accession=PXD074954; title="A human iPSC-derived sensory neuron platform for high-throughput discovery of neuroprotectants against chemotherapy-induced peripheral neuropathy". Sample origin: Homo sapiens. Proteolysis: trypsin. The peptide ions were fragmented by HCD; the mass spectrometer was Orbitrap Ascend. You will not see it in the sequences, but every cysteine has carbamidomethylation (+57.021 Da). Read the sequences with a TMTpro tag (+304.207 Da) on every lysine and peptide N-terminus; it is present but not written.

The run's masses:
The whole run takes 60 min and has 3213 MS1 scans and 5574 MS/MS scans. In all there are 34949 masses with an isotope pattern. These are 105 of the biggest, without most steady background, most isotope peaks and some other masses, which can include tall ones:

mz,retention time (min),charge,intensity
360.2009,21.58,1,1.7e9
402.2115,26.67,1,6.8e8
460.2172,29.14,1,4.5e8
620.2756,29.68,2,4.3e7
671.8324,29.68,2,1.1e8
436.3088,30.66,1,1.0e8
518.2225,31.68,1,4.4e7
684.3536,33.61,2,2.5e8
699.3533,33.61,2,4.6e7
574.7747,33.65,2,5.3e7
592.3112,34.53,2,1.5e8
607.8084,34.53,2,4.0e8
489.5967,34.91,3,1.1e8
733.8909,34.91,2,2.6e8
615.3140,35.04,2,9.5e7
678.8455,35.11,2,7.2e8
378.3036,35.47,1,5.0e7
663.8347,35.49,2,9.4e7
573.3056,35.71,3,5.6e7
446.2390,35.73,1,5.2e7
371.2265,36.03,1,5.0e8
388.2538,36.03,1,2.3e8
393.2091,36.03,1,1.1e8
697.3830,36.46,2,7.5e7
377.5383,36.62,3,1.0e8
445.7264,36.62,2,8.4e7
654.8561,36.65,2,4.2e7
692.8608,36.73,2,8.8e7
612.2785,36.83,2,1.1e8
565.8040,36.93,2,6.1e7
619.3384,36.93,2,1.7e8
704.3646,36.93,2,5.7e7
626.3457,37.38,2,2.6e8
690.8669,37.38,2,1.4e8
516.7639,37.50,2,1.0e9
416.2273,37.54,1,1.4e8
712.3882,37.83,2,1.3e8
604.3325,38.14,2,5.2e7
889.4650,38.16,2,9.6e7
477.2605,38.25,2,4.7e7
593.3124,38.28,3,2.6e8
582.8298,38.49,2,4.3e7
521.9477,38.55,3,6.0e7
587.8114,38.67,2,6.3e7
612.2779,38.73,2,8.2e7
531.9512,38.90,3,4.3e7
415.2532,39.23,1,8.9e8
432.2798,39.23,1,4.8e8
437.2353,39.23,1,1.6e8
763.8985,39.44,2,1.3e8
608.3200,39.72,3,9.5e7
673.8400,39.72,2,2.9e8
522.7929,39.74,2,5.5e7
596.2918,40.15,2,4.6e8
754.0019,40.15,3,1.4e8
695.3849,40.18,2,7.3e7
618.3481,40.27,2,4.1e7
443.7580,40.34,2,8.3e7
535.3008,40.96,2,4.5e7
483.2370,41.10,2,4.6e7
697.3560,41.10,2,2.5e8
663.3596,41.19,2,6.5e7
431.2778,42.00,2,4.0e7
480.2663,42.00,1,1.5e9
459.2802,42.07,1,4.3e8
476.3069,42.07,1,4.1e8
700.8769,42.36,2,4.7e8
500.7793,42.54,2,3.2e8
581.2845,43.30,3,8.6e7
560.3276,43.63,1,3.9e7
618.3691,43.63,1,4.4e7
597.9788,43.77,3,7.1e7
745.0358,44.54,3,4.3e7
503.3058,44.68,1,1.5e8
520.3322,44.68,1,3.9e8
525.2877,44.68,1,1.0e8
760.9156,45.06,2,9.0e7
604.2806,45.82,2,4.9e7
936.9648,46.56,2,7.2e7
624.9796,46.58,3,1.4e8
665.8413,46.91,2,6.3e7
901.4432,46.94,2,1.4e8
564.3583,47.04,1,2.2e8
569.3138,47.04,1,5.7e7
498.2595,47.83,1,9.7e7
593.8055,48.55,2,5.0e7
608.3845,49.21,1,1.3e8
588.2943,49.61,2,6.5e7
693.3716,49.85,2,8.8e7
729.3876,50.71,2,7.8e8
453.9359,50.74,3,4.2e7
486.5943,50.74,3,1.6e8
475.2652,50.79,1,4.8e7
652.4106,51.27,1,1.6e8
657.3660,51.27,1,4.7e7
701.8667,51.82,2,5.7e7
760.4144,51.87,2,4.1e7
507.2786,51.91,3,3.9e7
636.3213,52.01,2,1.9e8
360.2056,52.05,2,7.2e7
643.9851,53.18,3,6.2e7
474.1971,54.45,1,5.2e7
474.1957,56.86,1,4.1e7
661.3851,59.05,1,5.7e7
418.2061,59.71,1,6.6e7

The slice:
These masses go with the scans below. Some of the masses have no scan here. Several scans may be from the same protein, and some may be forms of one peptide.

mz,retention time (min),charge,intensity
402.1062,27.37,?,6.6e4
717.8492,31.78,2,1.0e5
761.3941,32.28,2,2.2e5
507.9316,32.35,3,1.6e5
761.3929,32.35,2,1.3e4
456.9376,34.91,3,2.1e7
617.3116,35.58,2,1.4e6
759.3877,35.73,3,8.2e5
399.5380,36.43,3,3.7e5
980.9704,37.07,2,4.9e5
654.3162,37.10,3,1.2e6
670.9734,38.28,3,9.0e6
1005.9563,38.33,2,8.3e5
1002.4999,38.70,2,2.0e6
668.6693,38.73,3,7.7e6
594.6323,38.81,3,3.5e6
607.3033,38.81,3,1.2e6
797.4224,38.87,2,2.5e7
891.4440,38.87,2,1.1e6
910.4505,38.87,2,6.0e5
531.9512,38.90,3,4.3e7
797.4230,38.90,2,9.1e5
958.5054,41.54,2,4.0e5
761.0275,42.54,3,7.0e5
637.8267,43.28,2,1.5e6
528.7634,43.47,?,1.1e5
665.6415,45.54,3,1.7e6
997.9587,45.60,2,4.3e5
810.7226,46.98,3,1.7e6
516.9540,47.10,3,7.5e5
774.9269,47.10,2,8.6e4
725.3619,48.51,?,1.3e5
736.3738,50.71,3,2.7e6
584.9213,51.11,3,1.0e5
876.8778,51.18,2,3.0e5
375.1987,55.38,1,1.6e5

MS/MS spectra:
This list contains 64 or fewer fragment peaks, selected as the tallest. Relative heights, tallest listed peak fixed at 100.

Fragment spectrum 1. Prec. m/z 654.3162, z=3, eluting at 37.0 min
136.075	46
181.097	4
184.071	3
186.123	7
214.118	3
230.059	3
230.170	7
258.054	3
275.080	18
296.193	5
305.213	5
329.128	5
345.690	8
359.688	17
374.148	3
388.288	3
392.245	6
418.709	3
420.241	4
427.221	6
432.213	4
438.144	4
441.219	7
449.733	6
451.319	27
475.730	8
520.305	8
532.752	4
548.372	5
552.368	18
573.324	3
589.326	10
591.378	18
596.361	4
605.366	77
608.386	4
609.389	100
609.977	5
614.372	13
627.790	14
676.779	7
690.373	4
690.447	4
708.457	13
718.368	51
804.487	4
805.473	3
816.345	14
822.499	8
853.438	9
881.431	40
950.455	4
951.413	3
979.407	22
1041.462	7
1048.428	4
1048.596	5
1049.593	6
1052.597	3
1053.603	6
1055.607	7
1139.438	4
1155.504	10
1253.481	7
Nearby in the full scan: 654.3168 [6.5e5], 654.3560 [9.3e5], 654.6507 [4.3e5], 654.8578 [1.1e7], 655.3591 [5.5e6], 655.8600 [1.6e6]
Peaks accounted for:
* 451.319 = y1 +K
* 552.368 = y2 +T
* 609.389 = y3 +G
* 708.457 = y4 +V
* 822.499 = y5 +N
* 392.245 = b1 +S
* 520.305 = b2 +Q
* 816.345 = b4 +S[Phospho]E
* 979.407 = b5 +Y
* 1139.438 = b6 +C
* 1253.481 = b7 +N
* 591.378 = y3-H2O
* 296.193 = y3-H2O++
* 690.447 = y4-H2O
* 804.487 = y5-H2O
* 805.473 = y5-NH3
* 589.326 = b3-H3PO4
* 718.368 = b4-H3PO4
* 881.431 = b5-H3PO4
* 1041.462 = b6-H3PO4
* 1155.504 = b7-H3PO4
* 951.413 = a5
* 186.123 = int(NV-CO)
* 214.118 = int(NV)
* 275.080 = int(CN)
* 374.148 = int(CNV)
* 438.144 = int(YCN)
* 136.075 = imm Y
* 305.213 = intact tag
Assignment: SQS[Phospho]EYCNVGTK
Estimated confidence: almost certain
Protein: WD repeat and FYVE domain-containing protein 3 (WDFY3, Q8IZQ1)

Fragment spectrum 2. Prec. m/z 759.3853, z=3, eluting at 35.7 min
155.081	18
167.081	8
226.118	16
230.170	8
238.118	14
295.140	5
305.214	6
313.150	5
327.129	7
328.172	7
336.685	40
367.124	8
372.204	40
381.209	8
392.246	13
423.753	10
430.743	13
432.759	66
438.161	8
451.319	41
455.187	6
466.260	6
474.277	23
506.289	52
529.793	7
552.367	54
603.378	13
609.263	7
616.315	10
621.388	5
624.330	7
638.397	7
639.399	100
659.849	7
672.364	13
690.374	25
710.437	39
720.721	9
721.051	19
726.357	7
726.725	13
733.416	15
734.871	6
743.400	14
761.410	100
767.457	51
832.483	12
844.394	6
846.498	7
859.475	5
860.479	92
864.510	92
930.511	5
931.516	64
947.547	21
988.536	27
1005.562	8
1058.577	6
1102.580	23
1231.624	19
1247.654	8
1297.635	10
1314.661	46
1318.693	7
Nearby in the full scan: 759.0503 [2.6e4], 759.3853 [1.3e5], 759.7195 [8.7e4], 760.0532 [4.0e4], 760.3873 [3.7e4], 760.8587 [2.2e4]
Peaks accounted for:
* 451.319 = y1 +K
* 552.367 = y2 +T
* 639.399 = y3 +S
* 710.437 = y4 +A
* 767.457 = y5 +G
* 864.510 = y6 +P
* 432.759 = y6++
* 392.246 = b1 +S
* 506.289 = b2 +N
* 690.374 = b4 +PS
* 761.410 = b5 +A
* 860.479 = b6 +V
* 931.516 = b7 +A
* 988.536 = b8 +G
* 1102.580 = b9 +N
* 1231.624 = b10 +E
* 621.388 = y3-H2O
* 846.498 = y6-H2O
* 423.753 = y6-H2O++
* 947.547 = y7-H3PO4
* 474.277 = y7-H3PO4++
* 1247.654 = y10-H3PO4
* 624.330 = y10-H3PO4++
* 1318.693 = y11-H3PO4
* 659.849 = y11-H3PO4++
* 672.364 = b4-H2O
* 743.400 = b5-H2O
* 1314.661 = b11-H3PO4
* 733.416 = a5
* 832.483 = a6
* 726.725 = p-H3PO4+++
* 155.081 = int(PG)
* 226.118 = int(PGA)
* 313.150 = int(PGAS)
* 305.214 = intact tag
Assignment: SNPSAVAGNET[Phospho]PGASTK
Estimated confidence: almost certain
Protein: Tight junction protein 2 (TJP2, Q9UDY2)

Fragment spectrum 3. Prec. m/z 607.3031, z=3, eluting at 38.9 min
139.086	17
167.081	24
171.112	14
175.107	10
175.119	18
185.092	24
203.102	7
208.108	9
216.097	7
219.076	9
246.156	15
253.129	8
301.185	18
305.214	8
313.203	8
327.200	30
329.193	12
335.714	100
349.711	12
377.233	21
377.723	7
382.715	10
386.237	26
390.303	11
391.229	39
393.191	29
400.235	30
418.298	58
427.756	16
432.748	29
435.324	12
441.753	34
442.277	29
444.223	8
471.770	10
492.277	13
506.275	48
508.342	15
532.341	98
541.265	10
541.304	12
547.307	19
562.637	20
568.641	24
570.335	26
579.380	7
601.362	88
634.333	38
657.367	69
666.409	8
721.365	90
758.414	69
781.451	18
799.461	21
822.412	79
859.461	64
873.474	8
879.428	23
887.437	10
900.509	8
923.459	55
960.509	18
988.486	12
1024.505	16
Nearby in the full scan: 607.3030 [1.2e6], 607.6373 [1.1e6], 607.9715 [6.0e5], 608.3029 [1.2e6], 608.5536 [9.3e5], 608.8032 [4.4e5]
Peaks accounted for:
* 175.119 = y1 +R
* 246.156 = y2 +A
* 393.191 = y3 +M[Oxidation]
* 506.275 = y4 +I
* 634.333 = y5 +Q
* 721.365 = y6 +S
* 822.412 = y7 +T
* 923.459 = y8 +T
* 1024.505 = y9 +T
* 418.298 = b1 +L
* 532.341 = b2 +N
* 329.193 = y3-CH4SO
* 442.277 = y4-CH4SO
* 570.335 = y5-CH4SO
* 657.367 = y6-CH4SO
* 758.414 = y7-CH4SO
* 859.461 = y8-CH4SO
* 960.509 = y9-CH4SO
* 601.362 = b3-H3PO4
* 799.461 = b5-H3PO4
* 879.428 = b5-H2O
* 900.509 = b6-H3PO4
* 390.303 = a1
* 175.107 = int(TT-CO)
* 185.092 = int(TT-H2O)
* 203.102 = int(TT)
* 216.097 = int(SQ)
* 305.214 = intact tag
Assignment: LNS[Phospho]PTTTSQIM[Oxidation]AR
Estimated confidence: almost certain
Protein: Hairy/enhancer-of-split related with YRPW motif protein 2 (HEY2, Q9UBP5)

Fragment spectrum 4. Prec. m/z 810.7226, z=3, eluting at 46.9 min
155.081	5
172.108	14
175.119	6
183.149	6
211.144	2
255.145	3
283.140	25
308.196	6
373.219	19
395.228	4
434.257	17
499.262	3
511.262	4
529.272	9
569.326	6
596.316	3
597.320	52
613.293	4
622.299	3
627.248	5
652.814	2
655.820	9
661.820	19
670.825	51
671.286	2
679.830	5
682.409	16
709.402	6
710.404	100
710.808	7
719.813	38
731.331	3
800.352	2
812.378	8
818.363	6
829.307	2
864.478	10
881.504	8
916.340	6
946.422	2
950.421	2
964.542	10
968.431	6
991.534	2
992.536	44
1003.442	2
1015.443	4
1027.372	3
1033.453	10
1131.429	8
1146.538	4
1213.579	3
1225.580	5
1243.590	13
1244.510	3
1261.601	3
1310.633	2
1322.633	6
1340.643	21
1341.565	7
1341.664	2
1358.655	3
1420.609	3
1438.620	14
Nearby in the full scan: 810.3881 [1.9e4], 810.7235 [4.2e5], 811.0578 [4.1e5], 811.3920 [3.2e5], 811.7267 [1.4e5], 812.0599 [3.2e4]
Peaks accounted for:
* 175.119 = y1 +R
* 373.219 = y3 +PT
* 627.248 = y5 +SS[Phospho]
* 829.307 = y7 +SD
* 916.340 = y8 +S
* 1131.429 = y10 +SQ
* 1244.510 = y11 +L
* 1341.565 = y12 +P
* 671.286 = y12++
* 1438.620 = y13 +P
* 719.813 = y13++
* 434.257 = b1 +E
* 597.320 = b2 +Y
* 710.404 = b3 +I
* 864.478 = b5 +PG
* 992.536 = b6 +Q
* 529.272 = y5-H3PO4
* 731.331 = y7-H3PO4
* 818.363 = y8-H3PO4
* 946.422 = y9-H3PO4
* 1027.372 = y9-NH3
* 1033.453 = y10-H3PO4
* 1146.538 = y11-H3PO4
* 1243.590 = y12-H3PO4
* 622.299 = y12-H3PO4++
* 1340.643 = y13-H3PO4
* 1420.609 = y13-H2O
* 670.825 = y13-H3PO4++
* 710.808 = y13-H2O++
* 569.326 = a2
* 682.409 = a3
* 964.542 = a6
* 155.081 = int(PG)
* 183.149 = int(IP-CO)
* 211.144 = int(IP)
* 283.140 = int(PGQ)
* 308.196 = int(PPL)
* 395.228 = int(PPLS)
Assignment: EYIPGQPPLSQSSDSS[Phospho]PTR
Estimated confidence: more likely than not
Alternatives: EYIPGQPPLSQSSDS[Phospho]SPTR, less likely
Protein: Bifunctional glutamate/proline--tRNA ligase (EPRS1, P07814)

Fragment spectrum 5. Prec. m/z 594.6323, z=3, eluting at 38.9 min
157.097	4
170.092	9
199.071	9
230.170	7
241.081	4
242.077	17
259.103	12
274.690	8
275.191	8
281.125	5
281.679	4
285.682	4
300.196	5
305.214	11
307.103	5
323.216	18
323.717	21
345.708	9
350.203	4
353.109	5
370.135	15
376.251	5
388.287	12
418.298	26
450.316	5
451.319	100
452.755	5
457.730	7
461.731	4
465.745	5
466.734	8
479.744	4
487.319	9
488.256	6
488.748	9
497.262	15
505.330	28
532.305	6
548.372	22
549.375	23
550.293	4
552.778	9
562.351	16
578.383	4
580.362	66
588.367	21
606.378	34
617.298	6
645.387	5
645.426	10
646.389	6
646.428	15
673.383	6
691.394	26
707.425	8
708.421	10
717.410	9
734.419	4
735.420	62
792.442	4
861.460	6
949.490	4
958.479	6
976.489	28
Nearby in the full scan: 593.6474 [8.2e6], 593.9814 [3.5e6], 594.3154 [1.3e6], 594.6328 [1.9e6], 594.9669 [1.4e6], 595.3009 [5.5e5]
Peaks accounted for:
* 451.319 = y1 +K
* 580.362 = y2 +E
* 708.421 = y3 +Q
* 418.298 = b1 +L
* 505.330 = b2 +S
* 606.378 = b3 +T
* 735.420 = b4 +E
* 792.442 = b5 +G
* 562.351 = y2-H2O
* 281.679 = y2-H2O++
* 691.394 = y3-NH3
* 345.708 = y3-H2O++
* 949.490 = y6-H3PO4
* 487.319 = b2-H2O
* 588.367 = b3-H2O
* 717.410 = b4-H2O
* 861.460 = b6-H3PO4
* 976.489 = b7-H3PO4
* 578.383 = a3
* 707.425 = a4
* 305.214 = intact tag
Assignment: LSTEGS[Phospho]DQEK
Estimated confidence: almost certain
Protein: Peptidyl-glycine alpha-amidating monooxygenase (PAM, P19021)

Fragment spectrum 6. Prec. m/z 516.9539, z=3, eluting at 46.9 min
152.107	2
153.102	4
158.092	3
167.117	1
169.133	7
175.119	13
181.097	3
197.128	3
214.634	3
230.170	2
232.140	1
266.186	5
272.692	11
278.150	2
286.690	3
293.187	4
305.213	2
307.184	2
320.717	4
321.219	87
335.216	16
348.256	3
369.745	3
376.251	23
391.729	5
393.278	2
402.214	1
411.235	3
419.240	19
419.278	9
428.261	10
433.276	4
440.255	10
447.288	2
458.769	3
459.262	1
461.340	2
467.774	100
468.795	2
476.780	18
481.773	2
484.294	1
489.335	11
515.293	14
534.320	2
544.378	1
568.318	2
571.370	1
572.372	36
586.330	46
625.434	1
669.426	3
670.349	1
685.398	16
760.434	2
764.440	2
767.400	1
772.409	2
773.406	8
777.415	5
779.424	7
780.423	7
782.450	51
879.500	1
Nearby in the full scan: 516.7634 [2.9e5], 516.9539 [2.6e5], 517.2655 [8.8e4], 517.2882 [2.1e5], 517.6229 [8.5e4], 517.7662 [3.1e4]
Peaks accounted for:
* 175.119 = y1 +R
* 232.140 = y2 +G
* 428.261 = y4 +PV
* 214.634 = y4++
* 515.293 = y5 +S
* 586.330 = y6 +A
* 685.398 = y7 +V
* 782.450 = y8 +P
* 391.729 = y8++
* 879.500 = y9 +P
* 440.255 = y9++
* 376.251 = b1 +A
* 489.335 = b2 +I
* 670.349 = b3 +T[Phospho]
* 767.400 = b4 +P
* 158.092 = y1-NH3
* 411.235 = y4-NH3
* 568.318 = y6-H2O
* 764.440 = y8-H2O
* 481.773 = y10-H3PO4++
* 572.372 = b3-H3PO4
* 669.426 = b4-H3PO4
* 348.256 = a1
* 461.340 = a2
* 484.294 = p-H3PO4+++
* 169.133 = int(PV-CO)
* 197.128 = int(PV)
* 305.213 = intact tag
Assignment: AIT[Phospho]PPVASPVGR
Estimated confidence: almost certain
Protein: Trafficking protein particle complex subunit 14 (TRAPPC14, Q8WVR3)

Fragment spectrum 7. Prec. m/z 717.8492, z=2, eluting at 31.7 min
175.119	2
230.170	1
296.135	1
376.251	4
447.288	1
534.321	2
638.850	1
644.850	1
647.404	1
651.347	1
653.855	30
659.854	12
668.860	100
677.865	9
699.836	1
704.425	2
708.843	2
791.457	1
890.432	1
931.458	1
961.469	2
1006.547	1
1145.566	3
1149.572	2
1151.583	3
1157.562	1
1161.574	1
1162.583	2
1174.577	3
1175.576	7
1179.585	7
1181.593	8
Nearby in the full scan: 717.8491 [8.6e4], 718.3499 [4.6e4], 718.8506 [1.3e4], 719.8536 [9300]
Peaks accounted for:
* 175.119 = y1 +R
* 376.251 = b1 +A
* 447.288 = b2 +A
* 534.321 = b3 +S
* 647.404 = b4 +L
* 704.425 = b5 +G
* 791.457 = b6 +S
* 1006.547 = b8 +SQ
* 890.432 = y9-H3PO4
* 961.469 = y10-H3PO4
* 668.860 = p-H3PO4++
* 708.843 = p-H2O++
Assignment: AASLGSSQS[Phospho]SR
Estimated confidence: about even
Alternatives: AASLGSSQSS[Phospho]R, about even
Protein: Isoform 5 of Calpastatin (CAST, P20810-5)

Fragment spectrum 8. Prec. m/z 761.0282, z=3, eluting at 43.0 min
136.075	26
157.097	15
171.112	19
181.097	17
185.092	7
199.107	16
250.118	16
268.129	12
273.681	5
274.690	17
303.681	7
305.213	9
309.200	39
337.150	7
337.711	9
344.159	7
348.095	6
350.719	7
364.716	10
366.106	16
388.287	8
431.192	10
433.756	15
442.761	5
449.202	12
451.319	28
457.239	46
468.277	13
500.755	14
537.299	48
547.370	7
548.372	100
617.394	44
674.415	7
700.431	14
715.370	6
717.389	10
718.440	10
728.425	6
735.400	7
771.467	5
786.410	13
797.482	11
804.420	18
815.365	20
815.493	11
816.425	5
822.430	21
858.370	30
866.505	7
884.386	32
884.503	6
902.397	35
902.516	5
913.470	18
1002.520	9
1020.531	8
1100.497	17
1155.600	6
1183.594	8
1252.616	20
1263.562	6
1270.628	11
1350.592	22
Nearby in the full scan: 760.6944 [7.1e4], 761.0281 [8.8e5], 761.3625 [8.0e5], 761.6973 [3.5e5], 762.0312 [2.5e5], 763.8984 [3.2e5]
Peaks accounted for:
* 451.319 = y1 +K
* 548.372 = y2 +P
* 274.690 = y2++
* 715.370 = y3 +S[Phospho]
* 816.425 = y4 +T
* 913.470 = y5 +P
* 457.239 = y5++
* 500.755 = y6++ +S
* 468.277 = b1 +Y
* 617.394 = y3-H3PO4
* 309.200 = y3-H3PO4++
* 718.440 = y4-H3PO4
* 815.493 = y5-H3PO4
* 537.299 = b2-H3PO4
* 735.400 = b4-H3PO4
* 815.365 = b4-H2O
* 822.430 = b5-H3PO4
* 902.397 = b5-H2O
* 1020.531 = b7-H3PO4
* 1100.497 = b7-H2O
* 1183.594 = b8-H3PO4
* 1263.562 = b8-H2O
* 1270.628 = b9-H3PO4
* 1350.592 = b9-H2O
* 157.097 = int(SP-CO)
* 171.112 = int(PT-CO)
* 181.097 = int(PT-H2O)
* 185.092 = int(SP)
* 199.107 = int(PT)
* 348.095 = int(S[Phospho]PT-H2O)
* 366.106 = int(S[Phospho]PT)
* 449.202 = int(SPTY)
* 136.075 = imm Y
* 305.213 = intact tag
Assignment: YS[Phospho]PTSPTYSPTS[Phospho]PK
Estimated confidence: almost certain
Protein: DNA-directed RNA polymerase II subunit RPB1 (POLR2A, P24928)

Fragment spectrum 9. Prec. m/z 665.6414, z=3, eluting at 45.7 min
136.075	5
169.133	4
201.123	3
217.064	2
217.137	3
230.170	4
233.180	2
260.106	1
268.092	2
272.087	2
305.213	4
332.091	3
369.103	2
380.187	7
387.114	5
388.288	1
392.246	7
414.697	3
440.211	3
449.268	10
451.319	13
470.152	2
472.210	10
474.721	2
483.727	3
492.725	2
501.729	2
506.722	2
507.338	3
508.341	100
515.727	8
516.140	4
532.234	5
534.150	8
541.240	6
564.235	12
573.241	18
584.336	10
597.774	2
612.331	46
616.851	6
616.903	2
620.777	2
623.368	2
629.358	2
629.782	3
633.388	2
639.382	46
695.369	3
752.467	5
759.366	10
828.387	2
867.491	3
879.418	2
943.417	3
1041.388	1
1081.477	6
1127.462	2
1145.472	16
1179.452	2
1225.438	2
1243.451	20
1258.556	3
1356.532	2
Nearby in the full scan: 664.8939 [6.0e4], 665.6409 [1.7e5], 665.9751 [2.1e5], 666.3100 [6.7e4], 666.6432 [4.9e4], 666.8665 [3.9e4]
Peaks accounted for:
* 451.319 = y1 +K
* 508.341 = y2 +G
* 639.382 = y3 +M
* 752.467 = y4 +L
* 867.491 = y5 +D
* 392.246 = b1 +S
* 449.268 = b2 +G
* 612.331 = b3 +Y
* 759.366 = b4 +M[Oxidation]
* 1041.388 = b6 +S[Phospho]D
* 1243.451 = b8 +SD
* 1356.532 = b9 +L
* 695.369 = b4-CH4SO
* 828.387 = b5-H3PO4
* 943.417 = b6-H3PO4
* 1145.472 = b8-H3PO4
* 1179.452 = b8-CH4SO
* 1225.438 = b8-H2O
* 1258.556 = b9-H3PO4
* 584.336 = a3
* 136.075 = imm Y
* 305.213 = intact tag
Assignment: SGYM[Oxidation]S[Phospho]DSDLMGK
Estimated confidence: almost certain
Protein: Neuron navigator 1 (NAV1, Q8NEY1)

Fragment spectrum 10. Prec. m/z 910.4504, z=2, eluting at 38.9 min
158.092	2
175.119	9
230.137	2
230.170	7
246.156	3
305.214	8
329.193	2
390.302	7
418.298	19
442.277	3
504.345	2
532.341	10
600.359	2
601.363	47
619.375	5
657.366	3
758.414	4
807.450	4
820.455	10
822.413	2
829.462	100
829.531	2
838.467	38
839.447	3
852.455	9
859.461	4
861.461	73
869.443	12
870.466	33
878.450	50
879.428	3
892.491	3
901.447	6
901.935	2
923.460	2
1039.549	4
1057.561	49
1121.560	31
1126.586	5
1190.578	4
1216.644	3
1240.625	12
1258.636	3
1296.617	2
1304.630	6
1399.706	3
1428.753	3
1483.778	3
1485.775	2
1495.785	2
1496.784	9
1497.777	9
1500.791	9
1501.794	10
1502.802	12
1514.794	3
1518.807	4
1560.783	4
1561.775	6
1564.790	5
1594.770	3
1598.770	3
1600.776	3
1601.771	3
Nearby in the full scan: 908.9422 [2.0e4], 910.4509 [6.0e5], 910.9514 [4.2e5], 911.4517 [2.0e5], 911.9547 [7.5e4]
The same neutral mass as scan 3, at another charge and at about the same time. Recurring here: scan 3's b1, b2, y1, y2, y7 and y8.
Peaks accounted for:
* 175.119 = y1 +R
* 246.156 = y2 +A
* 822.413 = y7
* 923.460 = y8 +T
* 1121.560 = y10 +PT
* 418.298 = b1 +L
* 532.341 = b2 +N
* 158.092 = y1-NH3
* 329.193 = y3-CH4SO
* 442.277 = y4-CH4SO
* 657.366 = y6-CH4SO
* 758.414 = y7-CH4SO
* 859.461 = y8-CH4SO
* 1057.561 = y10-CH4SO
* 1190.578 = y11-H3PO4
* 1304.630 = y12-H3PO4
* 601.363 = b3-H3PO4
* 879.428 = b5-H2O
* 1216.644 = b9-H3PO4
* 1296.617 = b9-H2O
* 390.302 = a1
* 504.345 = a2
* 861.461 = p-H3PO4++
* 878.450 = p-CH4SO++
* 901.447 = p-H2O++
* 901.935 = p-NH3++
* 305.214 = intact tag
Assignment: LNS[Phospho]PTTTSQIM[Oxidation]AR
Estimated confidence: almost certain
Protein: Hairy/enhancer-of-split related with YRPW motif protein 2 (HEY2, Q9UBP5)

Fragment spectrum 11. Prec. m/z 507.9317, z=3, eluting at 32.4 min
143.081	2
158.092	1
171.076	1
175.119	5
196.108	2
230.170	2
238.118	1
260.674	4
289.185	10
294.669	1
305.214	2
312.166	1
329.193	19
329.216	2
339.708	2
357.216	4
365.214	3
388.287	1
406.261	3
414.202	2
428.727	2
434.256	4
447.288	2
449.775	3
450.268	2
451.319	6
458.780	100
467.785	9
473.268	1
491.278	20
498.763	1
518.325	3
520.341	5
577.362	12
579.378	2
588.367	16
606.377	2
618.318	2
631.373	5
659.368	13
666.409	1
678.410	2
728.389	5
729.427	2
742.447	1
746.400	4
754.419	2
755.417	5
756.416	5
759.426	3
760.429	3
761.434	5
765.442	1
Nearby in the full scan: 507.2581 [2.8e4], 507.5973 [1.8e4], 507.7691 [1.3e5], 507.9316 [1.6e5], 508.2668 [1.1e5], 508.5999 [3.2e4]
Peaks accounted for:
* 451.319 = y1 +K
* 618.318 = y2 +S[Phospho]
* 434.256 = b1 +E
* 491.278 = b2 +G
* 659.368 = b4 +PA
* 746.400 = b5 +S
* 520.341 = y2-H3PO4
* 260.674 = y2-H3PO4++
* 577.362 = y3-H3PO4
* 289.185 = y3-H3PO4++
* 678.410 = y4-H3PO4
* 339.708 = y4-H3PO4++
* 765.442 = y5-H3PO4
* 473.268 = b2-H2O
* 728.389 = b5-H2O
* 406.261 = a1
* 631.373 = a4
* 305.214 = intact tag
Assignment: EGPASTGS[Phospho]K
Estimated confidence: almost certain
Protein: Protein FAM171A1 (FAM171A1, Q5VUB5)

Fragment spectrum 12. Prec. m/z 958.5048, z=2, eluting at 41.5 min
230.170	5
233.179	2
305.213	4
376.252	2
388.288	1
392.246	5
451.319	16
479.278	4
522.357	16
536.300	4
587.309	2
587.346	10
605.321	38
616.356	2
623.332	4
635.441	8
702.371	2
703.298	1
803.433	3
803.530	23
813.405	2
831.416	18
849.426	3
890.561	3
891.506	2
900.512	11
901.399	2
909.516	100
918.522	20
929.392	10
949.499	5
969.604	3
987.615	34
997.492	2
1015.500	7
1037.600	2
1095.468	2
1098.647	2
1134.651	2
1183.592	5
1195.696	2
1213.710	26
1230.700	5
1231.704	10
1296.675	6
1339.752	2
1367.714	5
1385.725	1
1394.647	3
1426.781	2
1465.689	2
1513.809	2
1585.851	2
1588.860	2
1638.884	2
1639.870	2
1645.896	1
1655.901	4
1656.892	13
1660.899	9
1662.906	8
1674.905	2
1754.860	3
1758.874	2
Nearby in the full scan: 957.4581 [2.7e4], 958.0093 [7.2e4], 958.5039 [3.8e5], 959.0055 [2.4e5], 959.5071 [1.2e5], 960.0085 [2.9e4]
Peaks accounted for:
* 451.319 = y1 +K
* 522.357 = y2 +A
* 635.441 = y3 +I
* 803.530 = y5 +PA
* 890.561 = y6 +S
* 987.615 = y7 +P
* 1213.710 = y9 +PE
* 392.246 = b1 +S
* 479.278 = b2 +S
* 536.300 = b3 +G
* 703.298 = b4 +S[Phospho]
* 929.392 = b6 +PE
* 1394.647 = b11
* 1465.689 = b12 +A
* 969.604 = y7-H2O
* 1098.647 = y8-H2O
* 1195.696 = y9-H2O
* 1339.752 = y11-H3PO4
* 1426.781 = y12-H3PO4
* 605.321 = b4-H3PO4
* 702.371 = b5-H3PO4
* 831.416 = b6-H3PO4
* 1015.500 = b8-H3PO4
* 1095.468 = b8-H2O
* 1183.592 = b10-H3PO4
* 1296.675 = b11-H3PO4
* 1367.714 = b12-H3PO4
* 901.399 = a6
* 909.516 = p-H3PO4++
* 949.499 = p-H2O++
* 305.213 = intact tag
Assignment: SSGS[Phospho]PEPSPAIAK
Estimated confidence: almost certain
Protein: DDB1- and CUL4-associated factor 15 (DCAF15, Q66K64)

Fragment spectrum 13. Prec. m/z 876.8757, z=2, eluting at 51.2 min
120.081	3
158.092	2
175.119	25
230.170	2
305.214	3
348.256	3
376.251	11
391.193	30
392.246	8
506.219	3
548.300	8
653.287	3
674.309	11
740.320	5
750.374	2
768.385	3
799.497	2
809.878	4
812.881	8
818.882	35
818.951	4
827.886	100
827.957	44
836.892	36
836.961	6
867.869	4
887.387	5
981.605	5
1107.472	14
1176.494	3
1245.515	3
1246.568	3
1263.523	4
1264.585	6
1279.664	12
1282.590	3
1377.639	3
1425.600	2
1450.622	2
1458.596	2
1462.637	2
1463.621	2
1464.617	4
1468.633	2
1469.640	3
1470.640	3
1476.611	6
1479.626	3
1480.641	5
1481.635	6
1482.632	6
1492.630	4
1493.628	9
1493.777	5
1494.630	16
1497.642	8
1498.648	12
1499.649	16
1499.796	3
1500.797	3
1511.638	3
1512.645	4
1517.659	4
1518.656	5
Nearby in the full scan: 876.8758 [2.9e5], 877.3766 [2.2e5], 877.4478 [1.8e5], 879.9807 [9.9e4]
Peaks accounted for:
* 175.119 = y1 +R
* 391.193 = y3 +TD
* 506.219 = y4 +D
* 653.287 = y5 +F
* 740.320 = y6 +S
* 887.387 = y7 +F
* 1107.472 = y9 +GY
* 392.246 = b1 +S
* 158.092 = y1-NH3
* 1176.494 = y10-H3PO4
* 1263.523 = y11-H3PO4
* 548.300 = b3-H3PO4
* 768.385 = b5-H3PO4
* 1264.585 = b9-H3PO4
* 1480.641 = b11-H3PO4
* 827.886 = p-H3PO4++
* 867.869 = p-H2O++
* 120.081 = imm F
* 305.214 = intact tag
* 1481.635 = b11-H3PO4 M+1
* 1482.632 = b11-H3PO4 M+2
Assignment: SSS[Phospho]GYFSFDTDR
Estimated confidence: highly likely
Alternatives: SS[Phospho]SGYFSFDTDR, less likely
Protein: Bcl-2-like protein 11 (BCL2L11, O43521)

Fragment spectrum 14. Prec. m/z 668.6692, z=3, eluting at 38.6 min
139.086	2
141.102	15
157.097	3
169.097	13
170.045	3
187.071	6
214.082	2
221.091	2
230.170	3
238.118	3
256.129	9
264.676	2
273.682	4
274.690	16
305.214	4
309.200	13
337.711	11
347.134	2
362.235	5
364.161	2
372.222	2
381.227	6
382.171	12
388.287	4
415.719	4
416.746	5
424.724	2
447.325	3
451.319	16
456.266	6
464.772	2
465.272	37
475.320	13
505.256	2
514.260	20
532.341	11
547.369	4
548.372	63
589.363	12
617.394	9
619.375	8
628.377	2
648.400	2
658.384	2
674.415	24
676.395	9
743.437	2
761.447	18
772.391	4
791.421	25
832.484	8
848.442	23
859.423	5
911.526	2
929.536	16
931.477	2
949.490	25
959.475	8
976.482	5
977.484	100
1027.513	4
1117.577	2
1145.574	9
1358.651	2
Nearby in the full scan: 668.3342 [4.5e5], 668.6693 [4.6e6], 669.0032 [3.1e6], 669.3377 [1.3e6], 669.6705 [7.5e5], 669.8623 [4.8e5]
Peaks accounted for:
* 451.319 = y1 +K
* 548.372 = y2 +P
* 274.690 = y2++
* 772.391 = y4 +GS[Phospho]
* 859.423 = y5 +S
* 1027.513 = y7 +PA
* 514.260 = y7++
* 362.235 = b1 +G
* 475.320 = b2 +L
* 532.341 = b3 +G
* 589.363 = b4 +G
* 676.395 = b5 +S
* 791.421 = b6 +D
* 848.442 = b7 +G
* 977.484 = b8 +E
* 1145.574 = b10 +PA
* 617.394 = y3-H3PO4
* 309.200 = y3-H3PO4++
* 674.415 = y4-H3PO4
* 337.711 = y4-H3PO4++
* 761.447 = y5-H3PO4
* 381.227 = y5-H3PO4++
* 832.484 = y6-H3PO4
* 416.746 = y6-H3PO4++
* 929.536 = y7-H3PO4
* 465.272 = y7-H3PO4++
* 505.256 = y7-H2O++
* 658.384 = b5-H2O
* 959.475 = b8-H2O
* 1358.651 = b13-H3PO4
* 447.325 = a2
* 648.400 = a5
* 949.490 = a8
* 1117.577 = a10
* 141.102 = int(PA-CO)
* 169.097 = int(PA)
* 187.071 = int(GE)
* 238.118 = int(PAS-H2O)
* 256.129 = int(PAS)
* 305.214 = intact tag
Assignment: GLGGSDGEPASGS[Phospho]PK
Estimated confidence: almost certain
Protein: Pecanex-like protein 3 (PCNX3, Q9H6A9)

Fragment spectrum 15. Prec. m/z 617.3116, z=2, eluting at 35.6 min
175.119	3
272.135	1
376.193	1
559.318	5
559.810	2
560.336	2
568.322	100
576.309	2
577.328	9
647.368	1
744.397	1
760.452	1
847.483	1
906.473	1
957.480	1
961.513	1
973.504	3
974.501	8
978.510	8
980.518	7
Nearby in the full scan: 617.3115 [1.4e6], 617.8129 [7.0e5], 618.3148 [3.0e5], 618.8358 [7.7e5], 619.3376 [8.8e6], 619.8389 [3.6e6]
Peaks accounted for:
* 175.119 = y1 +R
* 376.193 = y3 +SN
* 576.309 = y5 +SL
* 272.135 = y2-NH3
* 744.397 = y7-H3PO4
* 560.336 = b3-H3PO4
* 647.368 = b4-H3PO4
* 760.452 = b5-H3PO4
* 847.483 = b6-H3PO4
* 961.513 = b7-H3PO4
* 568.322 = p-H3PO4++
Assignment: SVS[Phospho]SLSNR
Estimated confidence: more likely than not
Alternatives: S[Phospho]VSSLSNR, less likely
Protein: Neuron navigator 1 (NAV1, Q8NEY1)

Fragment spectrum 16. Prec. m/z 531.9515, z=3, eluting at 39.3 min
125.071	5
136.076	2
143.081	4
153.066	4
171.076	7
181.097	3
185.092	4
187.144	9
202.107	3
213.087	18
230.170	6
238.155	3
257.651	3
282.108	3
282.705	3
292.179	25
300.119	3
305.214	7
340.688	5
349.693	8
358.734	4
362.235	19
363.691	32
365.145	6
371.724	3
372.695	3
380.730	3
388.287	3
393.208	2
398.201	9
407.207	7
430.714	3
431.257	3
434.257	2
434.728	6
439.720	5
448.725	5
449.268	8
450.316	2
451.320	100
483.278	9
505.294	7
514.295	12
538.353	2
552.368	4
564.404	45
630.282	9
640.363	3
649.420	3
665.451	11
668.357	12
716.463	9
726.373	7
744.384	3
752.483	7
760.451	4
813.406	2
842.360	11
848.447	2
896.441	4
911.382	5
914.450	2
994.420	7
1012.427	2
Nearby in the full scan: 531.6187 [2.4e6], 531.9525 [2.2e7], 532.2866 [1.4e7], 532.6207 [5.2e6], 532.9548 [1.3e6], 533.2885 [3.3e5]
Peaks accounted for:
* 451.320 = y1 +K
* 564.404 = y2 +L
* 282.705 = y2++
* 665.451 = y3 +T
* 752.483 = y4 +S
* 434.257 = y5++ +D
* 362.235 = b1 +G
* 449.268 = b2 +S
* 630.282 = b3 +T[Phospho]
* 842.360 = b5 +PD
* 431.257 = b2-H2O
* 744.384 = b5-H3PO4
* 911.382 = b6-H2O
* 1012.427 = b7-H2O
* 185.092 = int(PD-CO)
* 213.087 = int(PD)
* 282.108 = int(PDS-H2O)
* 300.119 = int(PDS)
* 305.214 = intact tag
Assignment: GST[Phospho]PDSTLK
Estimated confidence: almost certain
Protein: Zinc finger protein 423 (ZNF423, Q2M1K9)

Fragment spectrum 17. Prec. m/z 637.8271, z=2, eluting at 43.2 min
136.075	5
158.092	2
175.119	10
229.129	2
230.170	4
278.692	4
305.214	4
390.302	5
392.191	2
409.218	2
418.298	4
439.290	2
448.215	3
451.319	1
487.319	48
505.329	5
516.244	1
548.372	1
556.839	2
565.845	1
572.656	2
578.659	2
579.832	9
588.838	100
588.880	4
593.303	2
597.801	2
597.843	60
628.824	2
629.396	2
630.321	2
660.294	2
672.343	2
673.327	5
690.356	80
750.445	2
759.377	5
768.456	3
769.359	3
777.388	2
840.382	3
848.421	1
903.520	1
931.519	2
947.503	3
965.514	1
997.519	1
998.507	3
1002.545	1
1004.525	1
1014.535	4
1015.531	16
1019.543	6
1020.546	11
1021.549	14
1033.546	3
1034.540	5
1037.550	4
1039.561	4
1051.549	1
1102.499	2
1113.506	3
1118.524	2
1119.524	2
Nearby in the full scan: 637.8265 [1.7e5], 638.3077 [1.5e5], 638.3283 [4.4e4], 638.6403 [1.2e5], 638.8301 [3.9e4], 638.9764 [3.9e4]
Peaks accounted for:
* 175.119 = y1 +R
* 409.218 = y3 +YA
* 593.303 = y5 +PS
* 690.356 = y6 +P
* 418.298 = b1 +I
* 158.092 = y1-NH3
* 229.129 = y2-NH3
* 392.191 = y3-NH3
* 672.343 = y6-H2O
* 673.327 = y6-NH3
* 759.377 = y7-H3PO4
* 487.319 = b2-H3PO4
* 768.456 = b5-H3PO4
* 848.421 = b5-H2O
* 931.519 = b6-H3PO4
* 390.302 = a1
* 588.838 = p-H3PO4++
* 628.824 = p-H2O++
* 516.244 = int(PPSYA)
* 136.075 = imm Y
* 305.214 = intact tag
Assignment: IS[Phospho]PPSYAR
Estimated confidence: almost certain
Protein: CLK4-associating serine/arginine rich protein (CLASRP, Q8N2M8)

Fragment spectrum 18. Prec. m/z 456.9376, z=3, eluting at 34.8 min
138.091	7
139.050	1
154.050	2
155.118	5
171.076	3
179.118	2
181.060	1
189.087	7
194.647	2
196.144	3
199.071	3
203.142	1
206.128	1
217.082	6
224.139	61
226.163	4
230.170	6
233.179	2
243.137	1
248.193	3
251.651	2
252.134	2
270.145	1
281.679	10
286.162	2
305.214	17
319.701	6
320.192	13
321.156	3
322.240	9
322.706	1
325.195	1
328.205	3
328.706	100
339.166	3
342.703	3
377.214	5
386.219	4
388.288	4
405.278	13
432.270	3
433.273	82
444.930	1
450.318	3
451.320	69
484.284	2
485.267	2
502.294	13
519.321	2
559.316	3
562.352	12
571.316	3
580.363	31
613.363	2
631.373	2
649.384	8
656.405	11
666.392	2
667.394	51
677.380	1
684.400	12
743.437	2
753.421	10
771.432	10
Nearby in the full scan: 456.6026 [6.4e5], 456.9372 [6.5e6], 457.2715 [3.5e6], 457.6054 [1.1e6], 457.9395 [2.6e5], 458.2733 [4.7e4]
Peaks accounted for: -
Assignment: unidentified

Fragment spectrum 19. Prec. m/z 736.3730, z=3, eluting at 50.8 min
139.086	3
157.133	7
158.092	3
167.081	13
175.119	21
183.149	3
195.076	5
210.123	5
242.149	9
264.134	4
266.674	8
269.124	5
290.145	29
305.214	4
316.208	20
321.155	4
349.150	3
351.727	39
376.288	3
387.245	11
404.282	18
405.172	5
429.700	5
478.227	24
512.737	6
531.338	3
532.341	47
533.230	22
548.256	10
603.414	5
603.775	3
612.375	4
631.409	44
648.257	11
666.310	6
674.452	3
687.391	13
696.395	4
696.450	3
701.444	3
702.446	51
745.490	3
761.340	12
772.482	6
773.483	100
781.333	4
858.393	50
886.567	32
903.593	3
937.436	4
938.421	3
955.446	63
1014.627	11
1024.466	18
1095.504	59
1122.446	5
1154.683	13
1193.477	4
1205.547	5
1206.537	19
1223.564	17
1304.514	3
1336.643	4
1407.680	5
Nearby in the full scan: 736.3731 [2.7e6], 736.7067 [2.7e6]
Peaks accounted for:
* 175.119 = y1 +R
* 290.145 = y2 +D
* 405.172 = y3 +D
* 533.230 = y4 +Q
* 648.257 = y5 +D
* 761.340 = y6 +L
* 858.393 = y7 +P
* 429.700 = y7++
* 955.446 = y8 +P
* 478.227 = y8++
* 1122.446 = y9 +S[Phospho]
* 1193.477 = y10 +A
* 404.282 = b1 +V
* 532.341 = b2 +Q
* 631.409 = b3 +V
* 702.446 = b4 +A
* 773.483 = b5 +A
* 886.567 = b6 +L
* 1014.627 = b7 +Q
* 158.092 = y1-NH3
* 937.436 = y8-H2O
* 938.421 = y8-NH3
* 1024.466 = y9-H3PO4
* 512.737 = y9-H3PO4++
* 1095.504 = y10-H3PO4
* 548.256 = y10-H3PO4++
* 1223.564 = y11-H3PO4
* 1304.514 = y11-NH3
* 1336.643 = y12-H3PO4
* 1407.680 = y13-H3PO4
* 1154.683 = b9-H3PO4
* 376.288 = a1
* 603.414 = a3
* 674.452 = a4
* 745.490 = a5
* 242.149 = int(LQ)
* 666.310 = int(PPLDQD)
* 305.214 = intact tag
Assignment: VQVAALQAS[Phospho]PPLDQDDR
Estimated confidence: almost certain
Protein: Tight junction protein 2 (TJP2, Q9UDY2)

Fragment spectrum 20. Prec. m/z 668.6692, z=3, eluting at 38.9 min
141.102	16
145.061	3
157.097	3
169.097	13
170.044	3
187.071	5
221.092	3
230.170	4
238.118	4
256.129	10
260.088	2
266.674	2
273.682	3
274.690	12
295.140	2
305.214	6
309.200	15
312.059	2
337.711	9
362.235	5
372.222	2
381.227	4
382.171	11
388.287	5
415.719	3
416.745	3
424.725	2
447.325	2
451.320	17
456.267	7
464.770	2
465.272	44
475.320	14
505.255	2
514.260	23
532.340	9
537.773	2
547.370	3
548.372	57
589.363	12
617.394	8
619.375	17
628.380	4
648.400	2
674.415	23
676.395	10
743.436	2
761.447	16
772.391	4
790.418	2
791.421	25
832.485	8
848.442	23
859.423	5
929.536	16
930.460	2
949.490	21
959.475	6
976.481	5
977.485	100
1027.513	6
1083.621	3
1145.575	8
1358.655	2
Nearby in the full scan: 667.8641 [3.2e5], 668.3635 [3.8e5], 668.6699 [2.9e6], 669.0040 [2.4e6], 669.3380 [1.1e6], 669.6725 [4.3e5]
The same precursor as scan 14 and at about the same time. The peaks in common include scan 14's b10, y1, y2, y2++, y4, y5, y7 and y7++.
Peaks accounted for:
* 451.320 = y1 +K
* 548.372 = y2 +P
* 274.690 = y2++
* 772.391 = y4 +GS[Phospho]
* 859.423 = y5 +S
* 930.460 = y6 +A
* 1027.513 = y7 +P
* 514.260 = y7++
* 362.235 = b1 +G
* 475.320 = b2 +L
* 532.340 = b3 +G
* 589.363 = b4 +G
* 676.395 = b5 +S
* 791.421 = b6 +D
* 848.442 = b7 +G
* 977.485 = b8 +E
* 1145.575 = b10 +PA
* 617.394 = y3-H3PO4
* 309.200 = y3-H3PO4++
* 674.415 = y4-H3PO4
* 337.711 = y4-H3PO4++
* 761.447 = y5-H3PO4
* 381.227 = y5-H3PO4++
* 832.485 = y6-H3PO4
* 416.745 = y6-H3PO4++
* 929.536 = y7-H3PO4
* 465.272 = y7-H3PO4++
* 505.255 = y7-H2O++
* 959.475 = b8-H2O
* 1358.655 = b13-H3PO4
* 447.325 = a2
* 648.400 = a5
* 949.490 = a8
* 141.102 = int(PA-CO)
* 145.061 = int(GS)
* 169.097 = int(PA)
* 187.071 = int(GE)
* 238.118 = int(PAS-H2O)
* 256.129 = int(PAS)
* 260.088 = int(GSD)
* 312.059 = int(SGS[Phospho])
* 305.214 = intact tag
Assignment: GLGGSDGEPASGS[Phospho]PK
Estimated confidence: almost certain
Protein: Pecanex-like protein 3 (PCNX3, Q9H6A9)

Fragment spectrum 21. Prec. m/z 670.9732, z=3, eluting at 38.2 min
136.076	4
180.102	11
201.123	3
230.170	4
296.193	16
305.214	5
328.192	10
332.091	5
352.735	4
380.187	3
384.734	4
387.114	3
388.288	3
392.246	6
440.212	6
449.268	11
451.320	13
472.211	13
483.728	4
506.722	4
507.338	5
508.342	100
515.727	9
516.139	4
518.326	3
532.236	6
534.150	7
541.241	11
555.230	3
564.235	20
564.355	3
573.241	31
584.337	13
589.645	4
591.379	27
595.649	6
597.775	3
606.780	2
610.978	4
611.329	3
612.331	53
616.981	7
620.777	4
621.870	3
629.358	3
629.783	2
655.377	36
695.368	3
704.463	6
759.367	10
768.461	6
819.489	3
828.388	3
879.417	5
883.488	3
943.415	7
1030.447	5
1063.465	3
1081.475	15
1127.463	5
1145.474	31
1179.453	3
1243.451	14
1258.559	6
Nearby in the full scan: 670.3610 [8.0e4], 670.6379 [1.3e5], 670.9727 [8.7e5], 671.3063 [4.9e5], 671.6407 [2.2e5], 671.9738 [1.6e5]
Relative to scan 9, this peptide measures about 16.00 Da heavier. The peaks in common include that scan's b1, b2, b3, b4, b8, y1 and y2. Shifted by that mass: scan 9's y3 to 655.377, y4 to 768.461, y5 to 883.488.
Peaks accounted for:
* 451.320 = y1 +K
* 508.342 = y2 +G
* 655.377 = y3 +M[Oxidation]
* 328.192 = y3++
* 768.461 = y4 +L
* 384.734 = y4++
* 883.488 = y5 +D
* 392.246 = b1 +S
* 449.268 = b2 +G
* 612.331 = b3 +Y
* 759.367 = b4 +M[Oxidation]
* 1243.451 = b8
* 591.379 = y3-CH4SO
* 296.193 = y3-CH4SO++
* 704.463 = y4-CH4SO
* 352.735 = y4-CH4SO++
* 819.489 = y5-CH4SO
* 695.368 = b4-CH4SO
* 828.388 = b5-H3PO4
* 943.415 = b6-H3PO4
* 1030.447 = b7-H3PO4
* 1145.474 = b8-H3PO4
* 1179.453 = b8-CH4SO
* 1258.559 = b9-H3PO4
* 584.337 = a3
* 136.076 = imm Y
* 305.214 = intact tag
Assignment: SGYM[Oxidation]S[Phospho]DSDLM[Oxidation]GK
Estimated confidence: almost certain
Protein: Neuron navigator 1 (NAV1, Q8NEY1)

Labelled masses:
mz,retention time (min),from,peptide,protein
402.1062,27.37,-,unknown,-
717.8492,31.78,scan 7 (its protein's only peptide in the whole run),AASLGSSQS[Phospho]SR (site uncertain),CAST (rests on one peptide)
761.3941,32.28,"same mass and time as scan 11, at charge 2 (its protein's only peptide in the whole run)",EGPASTGS[Phospho]K,FAM171A1 (rests on one peptide)
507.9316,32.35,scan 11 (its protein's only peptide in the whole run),EGPASTGS[Phospho]K,FAM171A1 (rests on one peptide)
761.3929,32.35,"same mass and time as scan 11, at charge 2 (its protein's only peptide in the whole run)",EGPASTGS[Phospho]K,FAM171A1 (rests on one peptide)
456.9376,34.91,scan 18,unknown,-
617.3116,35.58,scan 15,SVS[Phospho]SLSNR (site uncertain),NAV1
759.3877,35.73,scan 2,SNPSAVAGNET[Phospho]PGASTK,TJP2
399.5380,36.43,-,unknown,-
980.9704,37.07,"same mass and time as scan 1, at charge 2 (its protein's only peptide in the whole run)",SQS[Phospho]EYCNVGTK,WDFY3 (rests on one peptide)
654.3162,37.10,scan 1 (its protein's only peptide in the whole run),SQS[Phospho]EYCNVGTK,WDFY3 (rests on one peptide)
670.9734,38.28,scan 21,SGYM[Oxidation]S[Phospho]DSDLM[Oxidation]GK,NAV1
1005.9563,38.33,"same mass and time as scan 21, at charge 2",SGYM[Oxidation]S[Phospho]DSDLM[Oxidation]GK,NAV1
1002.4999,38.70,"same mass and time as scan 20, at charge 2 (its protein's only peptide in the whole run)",GLGGSDGEPASGS[Phospho]PK,PCNX3 (rests on one peptide)
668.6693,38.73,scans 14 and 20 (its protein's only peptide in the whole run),GLGGSDGEPASGS[Phospho]PK,PCNX3 (rests on one peptide)
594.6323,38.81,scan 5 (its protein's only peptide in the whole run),LSTEGS[Phospho]DQEK,PAM (rests on one peptide)
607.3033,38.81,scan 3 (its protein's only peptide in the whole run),LNS[Phospho]PTTTSQIM[Oxidation]AR,HEY2 (rests on one peptide)
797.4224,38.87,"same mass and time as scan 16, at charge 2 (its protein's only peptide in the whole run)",GST[Phospho]PDSTLK,ZNF423 (rests on one peptide)
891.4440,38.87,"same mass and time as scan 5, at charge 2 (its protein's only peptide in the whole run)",LSTEGS[Phospho]DQEK,PAM (rests on one peptide)
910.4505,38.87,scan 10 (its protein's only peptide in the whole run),LNS[Phospho]PTTTSQIM[Oxidation]AR,HEY2 (rests on one peptide)
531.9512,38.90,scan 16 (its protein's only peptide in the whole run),GST[Phospho]PDSTLK,ZNF423 (rests on one peptide)
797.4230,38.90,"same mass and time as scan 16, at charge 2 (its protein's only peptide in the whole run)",GST[Phospho]PDSTLK,ZNF423 (rests on one peptide)
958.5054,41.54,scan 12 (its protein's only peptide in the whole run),SSGS[Phospho]PEPSPAIAK,DCAF15 (rests on one peptide)
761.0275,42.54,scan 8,YS[Phospho]PTSPTYSPTS[Phospho]PK,POLR2A
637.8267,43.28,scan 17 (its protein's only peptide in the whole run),IS[Phospho]PPSYAR,CLASRP (rests on one peptide)
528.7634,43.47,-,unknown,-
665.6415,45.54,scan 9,SGYM[Oxidation]S[Phospho]DSDLMGK,NAV1
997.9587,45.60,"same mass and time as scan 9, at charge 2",SGYM[Oxidation]S[Phospho]DSDLMGK,NAV1
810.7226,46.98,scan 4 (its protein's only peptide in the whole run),EYIPGQPPLSQSSDSS[Phospho]PTR (site uncertain),EPRS1 (rests on one peptide)
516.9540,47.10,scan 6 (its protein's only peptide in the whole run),AIT[Phospho]PPVASPVGR,TRAPPC14 (rests on one peptide)
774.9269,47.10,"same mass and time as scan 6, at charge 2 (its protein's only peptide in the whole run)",AIT[Phospho]PPVASPVGR,TRAPPC14 (rests on one peptide)
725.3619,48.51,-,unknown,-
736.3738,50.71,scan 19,VQVAALQAS[Phospho]PPLDQDDR,TJP2
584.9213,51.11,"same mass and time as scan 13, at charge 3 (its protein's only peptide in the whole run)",SSS[Phospho]GYFSFDTDR (site uncertain),BCL2L11 (rests on one peptide)
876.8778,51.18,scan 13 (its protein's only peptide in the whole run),SSS[Phospho]GYFSFDTDR (site uncertain),BCL2L11 (rests on one peptide)
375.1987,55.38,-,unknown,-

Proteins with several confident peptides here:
- Scans 2 and 19: 2 peptides of Tight junction protein 2 (TJP2, Q9UDY2). These scans cover residues 122-138 and 1017-1033 of its 1190 residues.
- Scans 9, 15 and 21: 2 peptides of Neuron navigator 1 (NAV1, Q8NEY1). These scans cover residues 303-310 and 387-398 of its 1877 residues.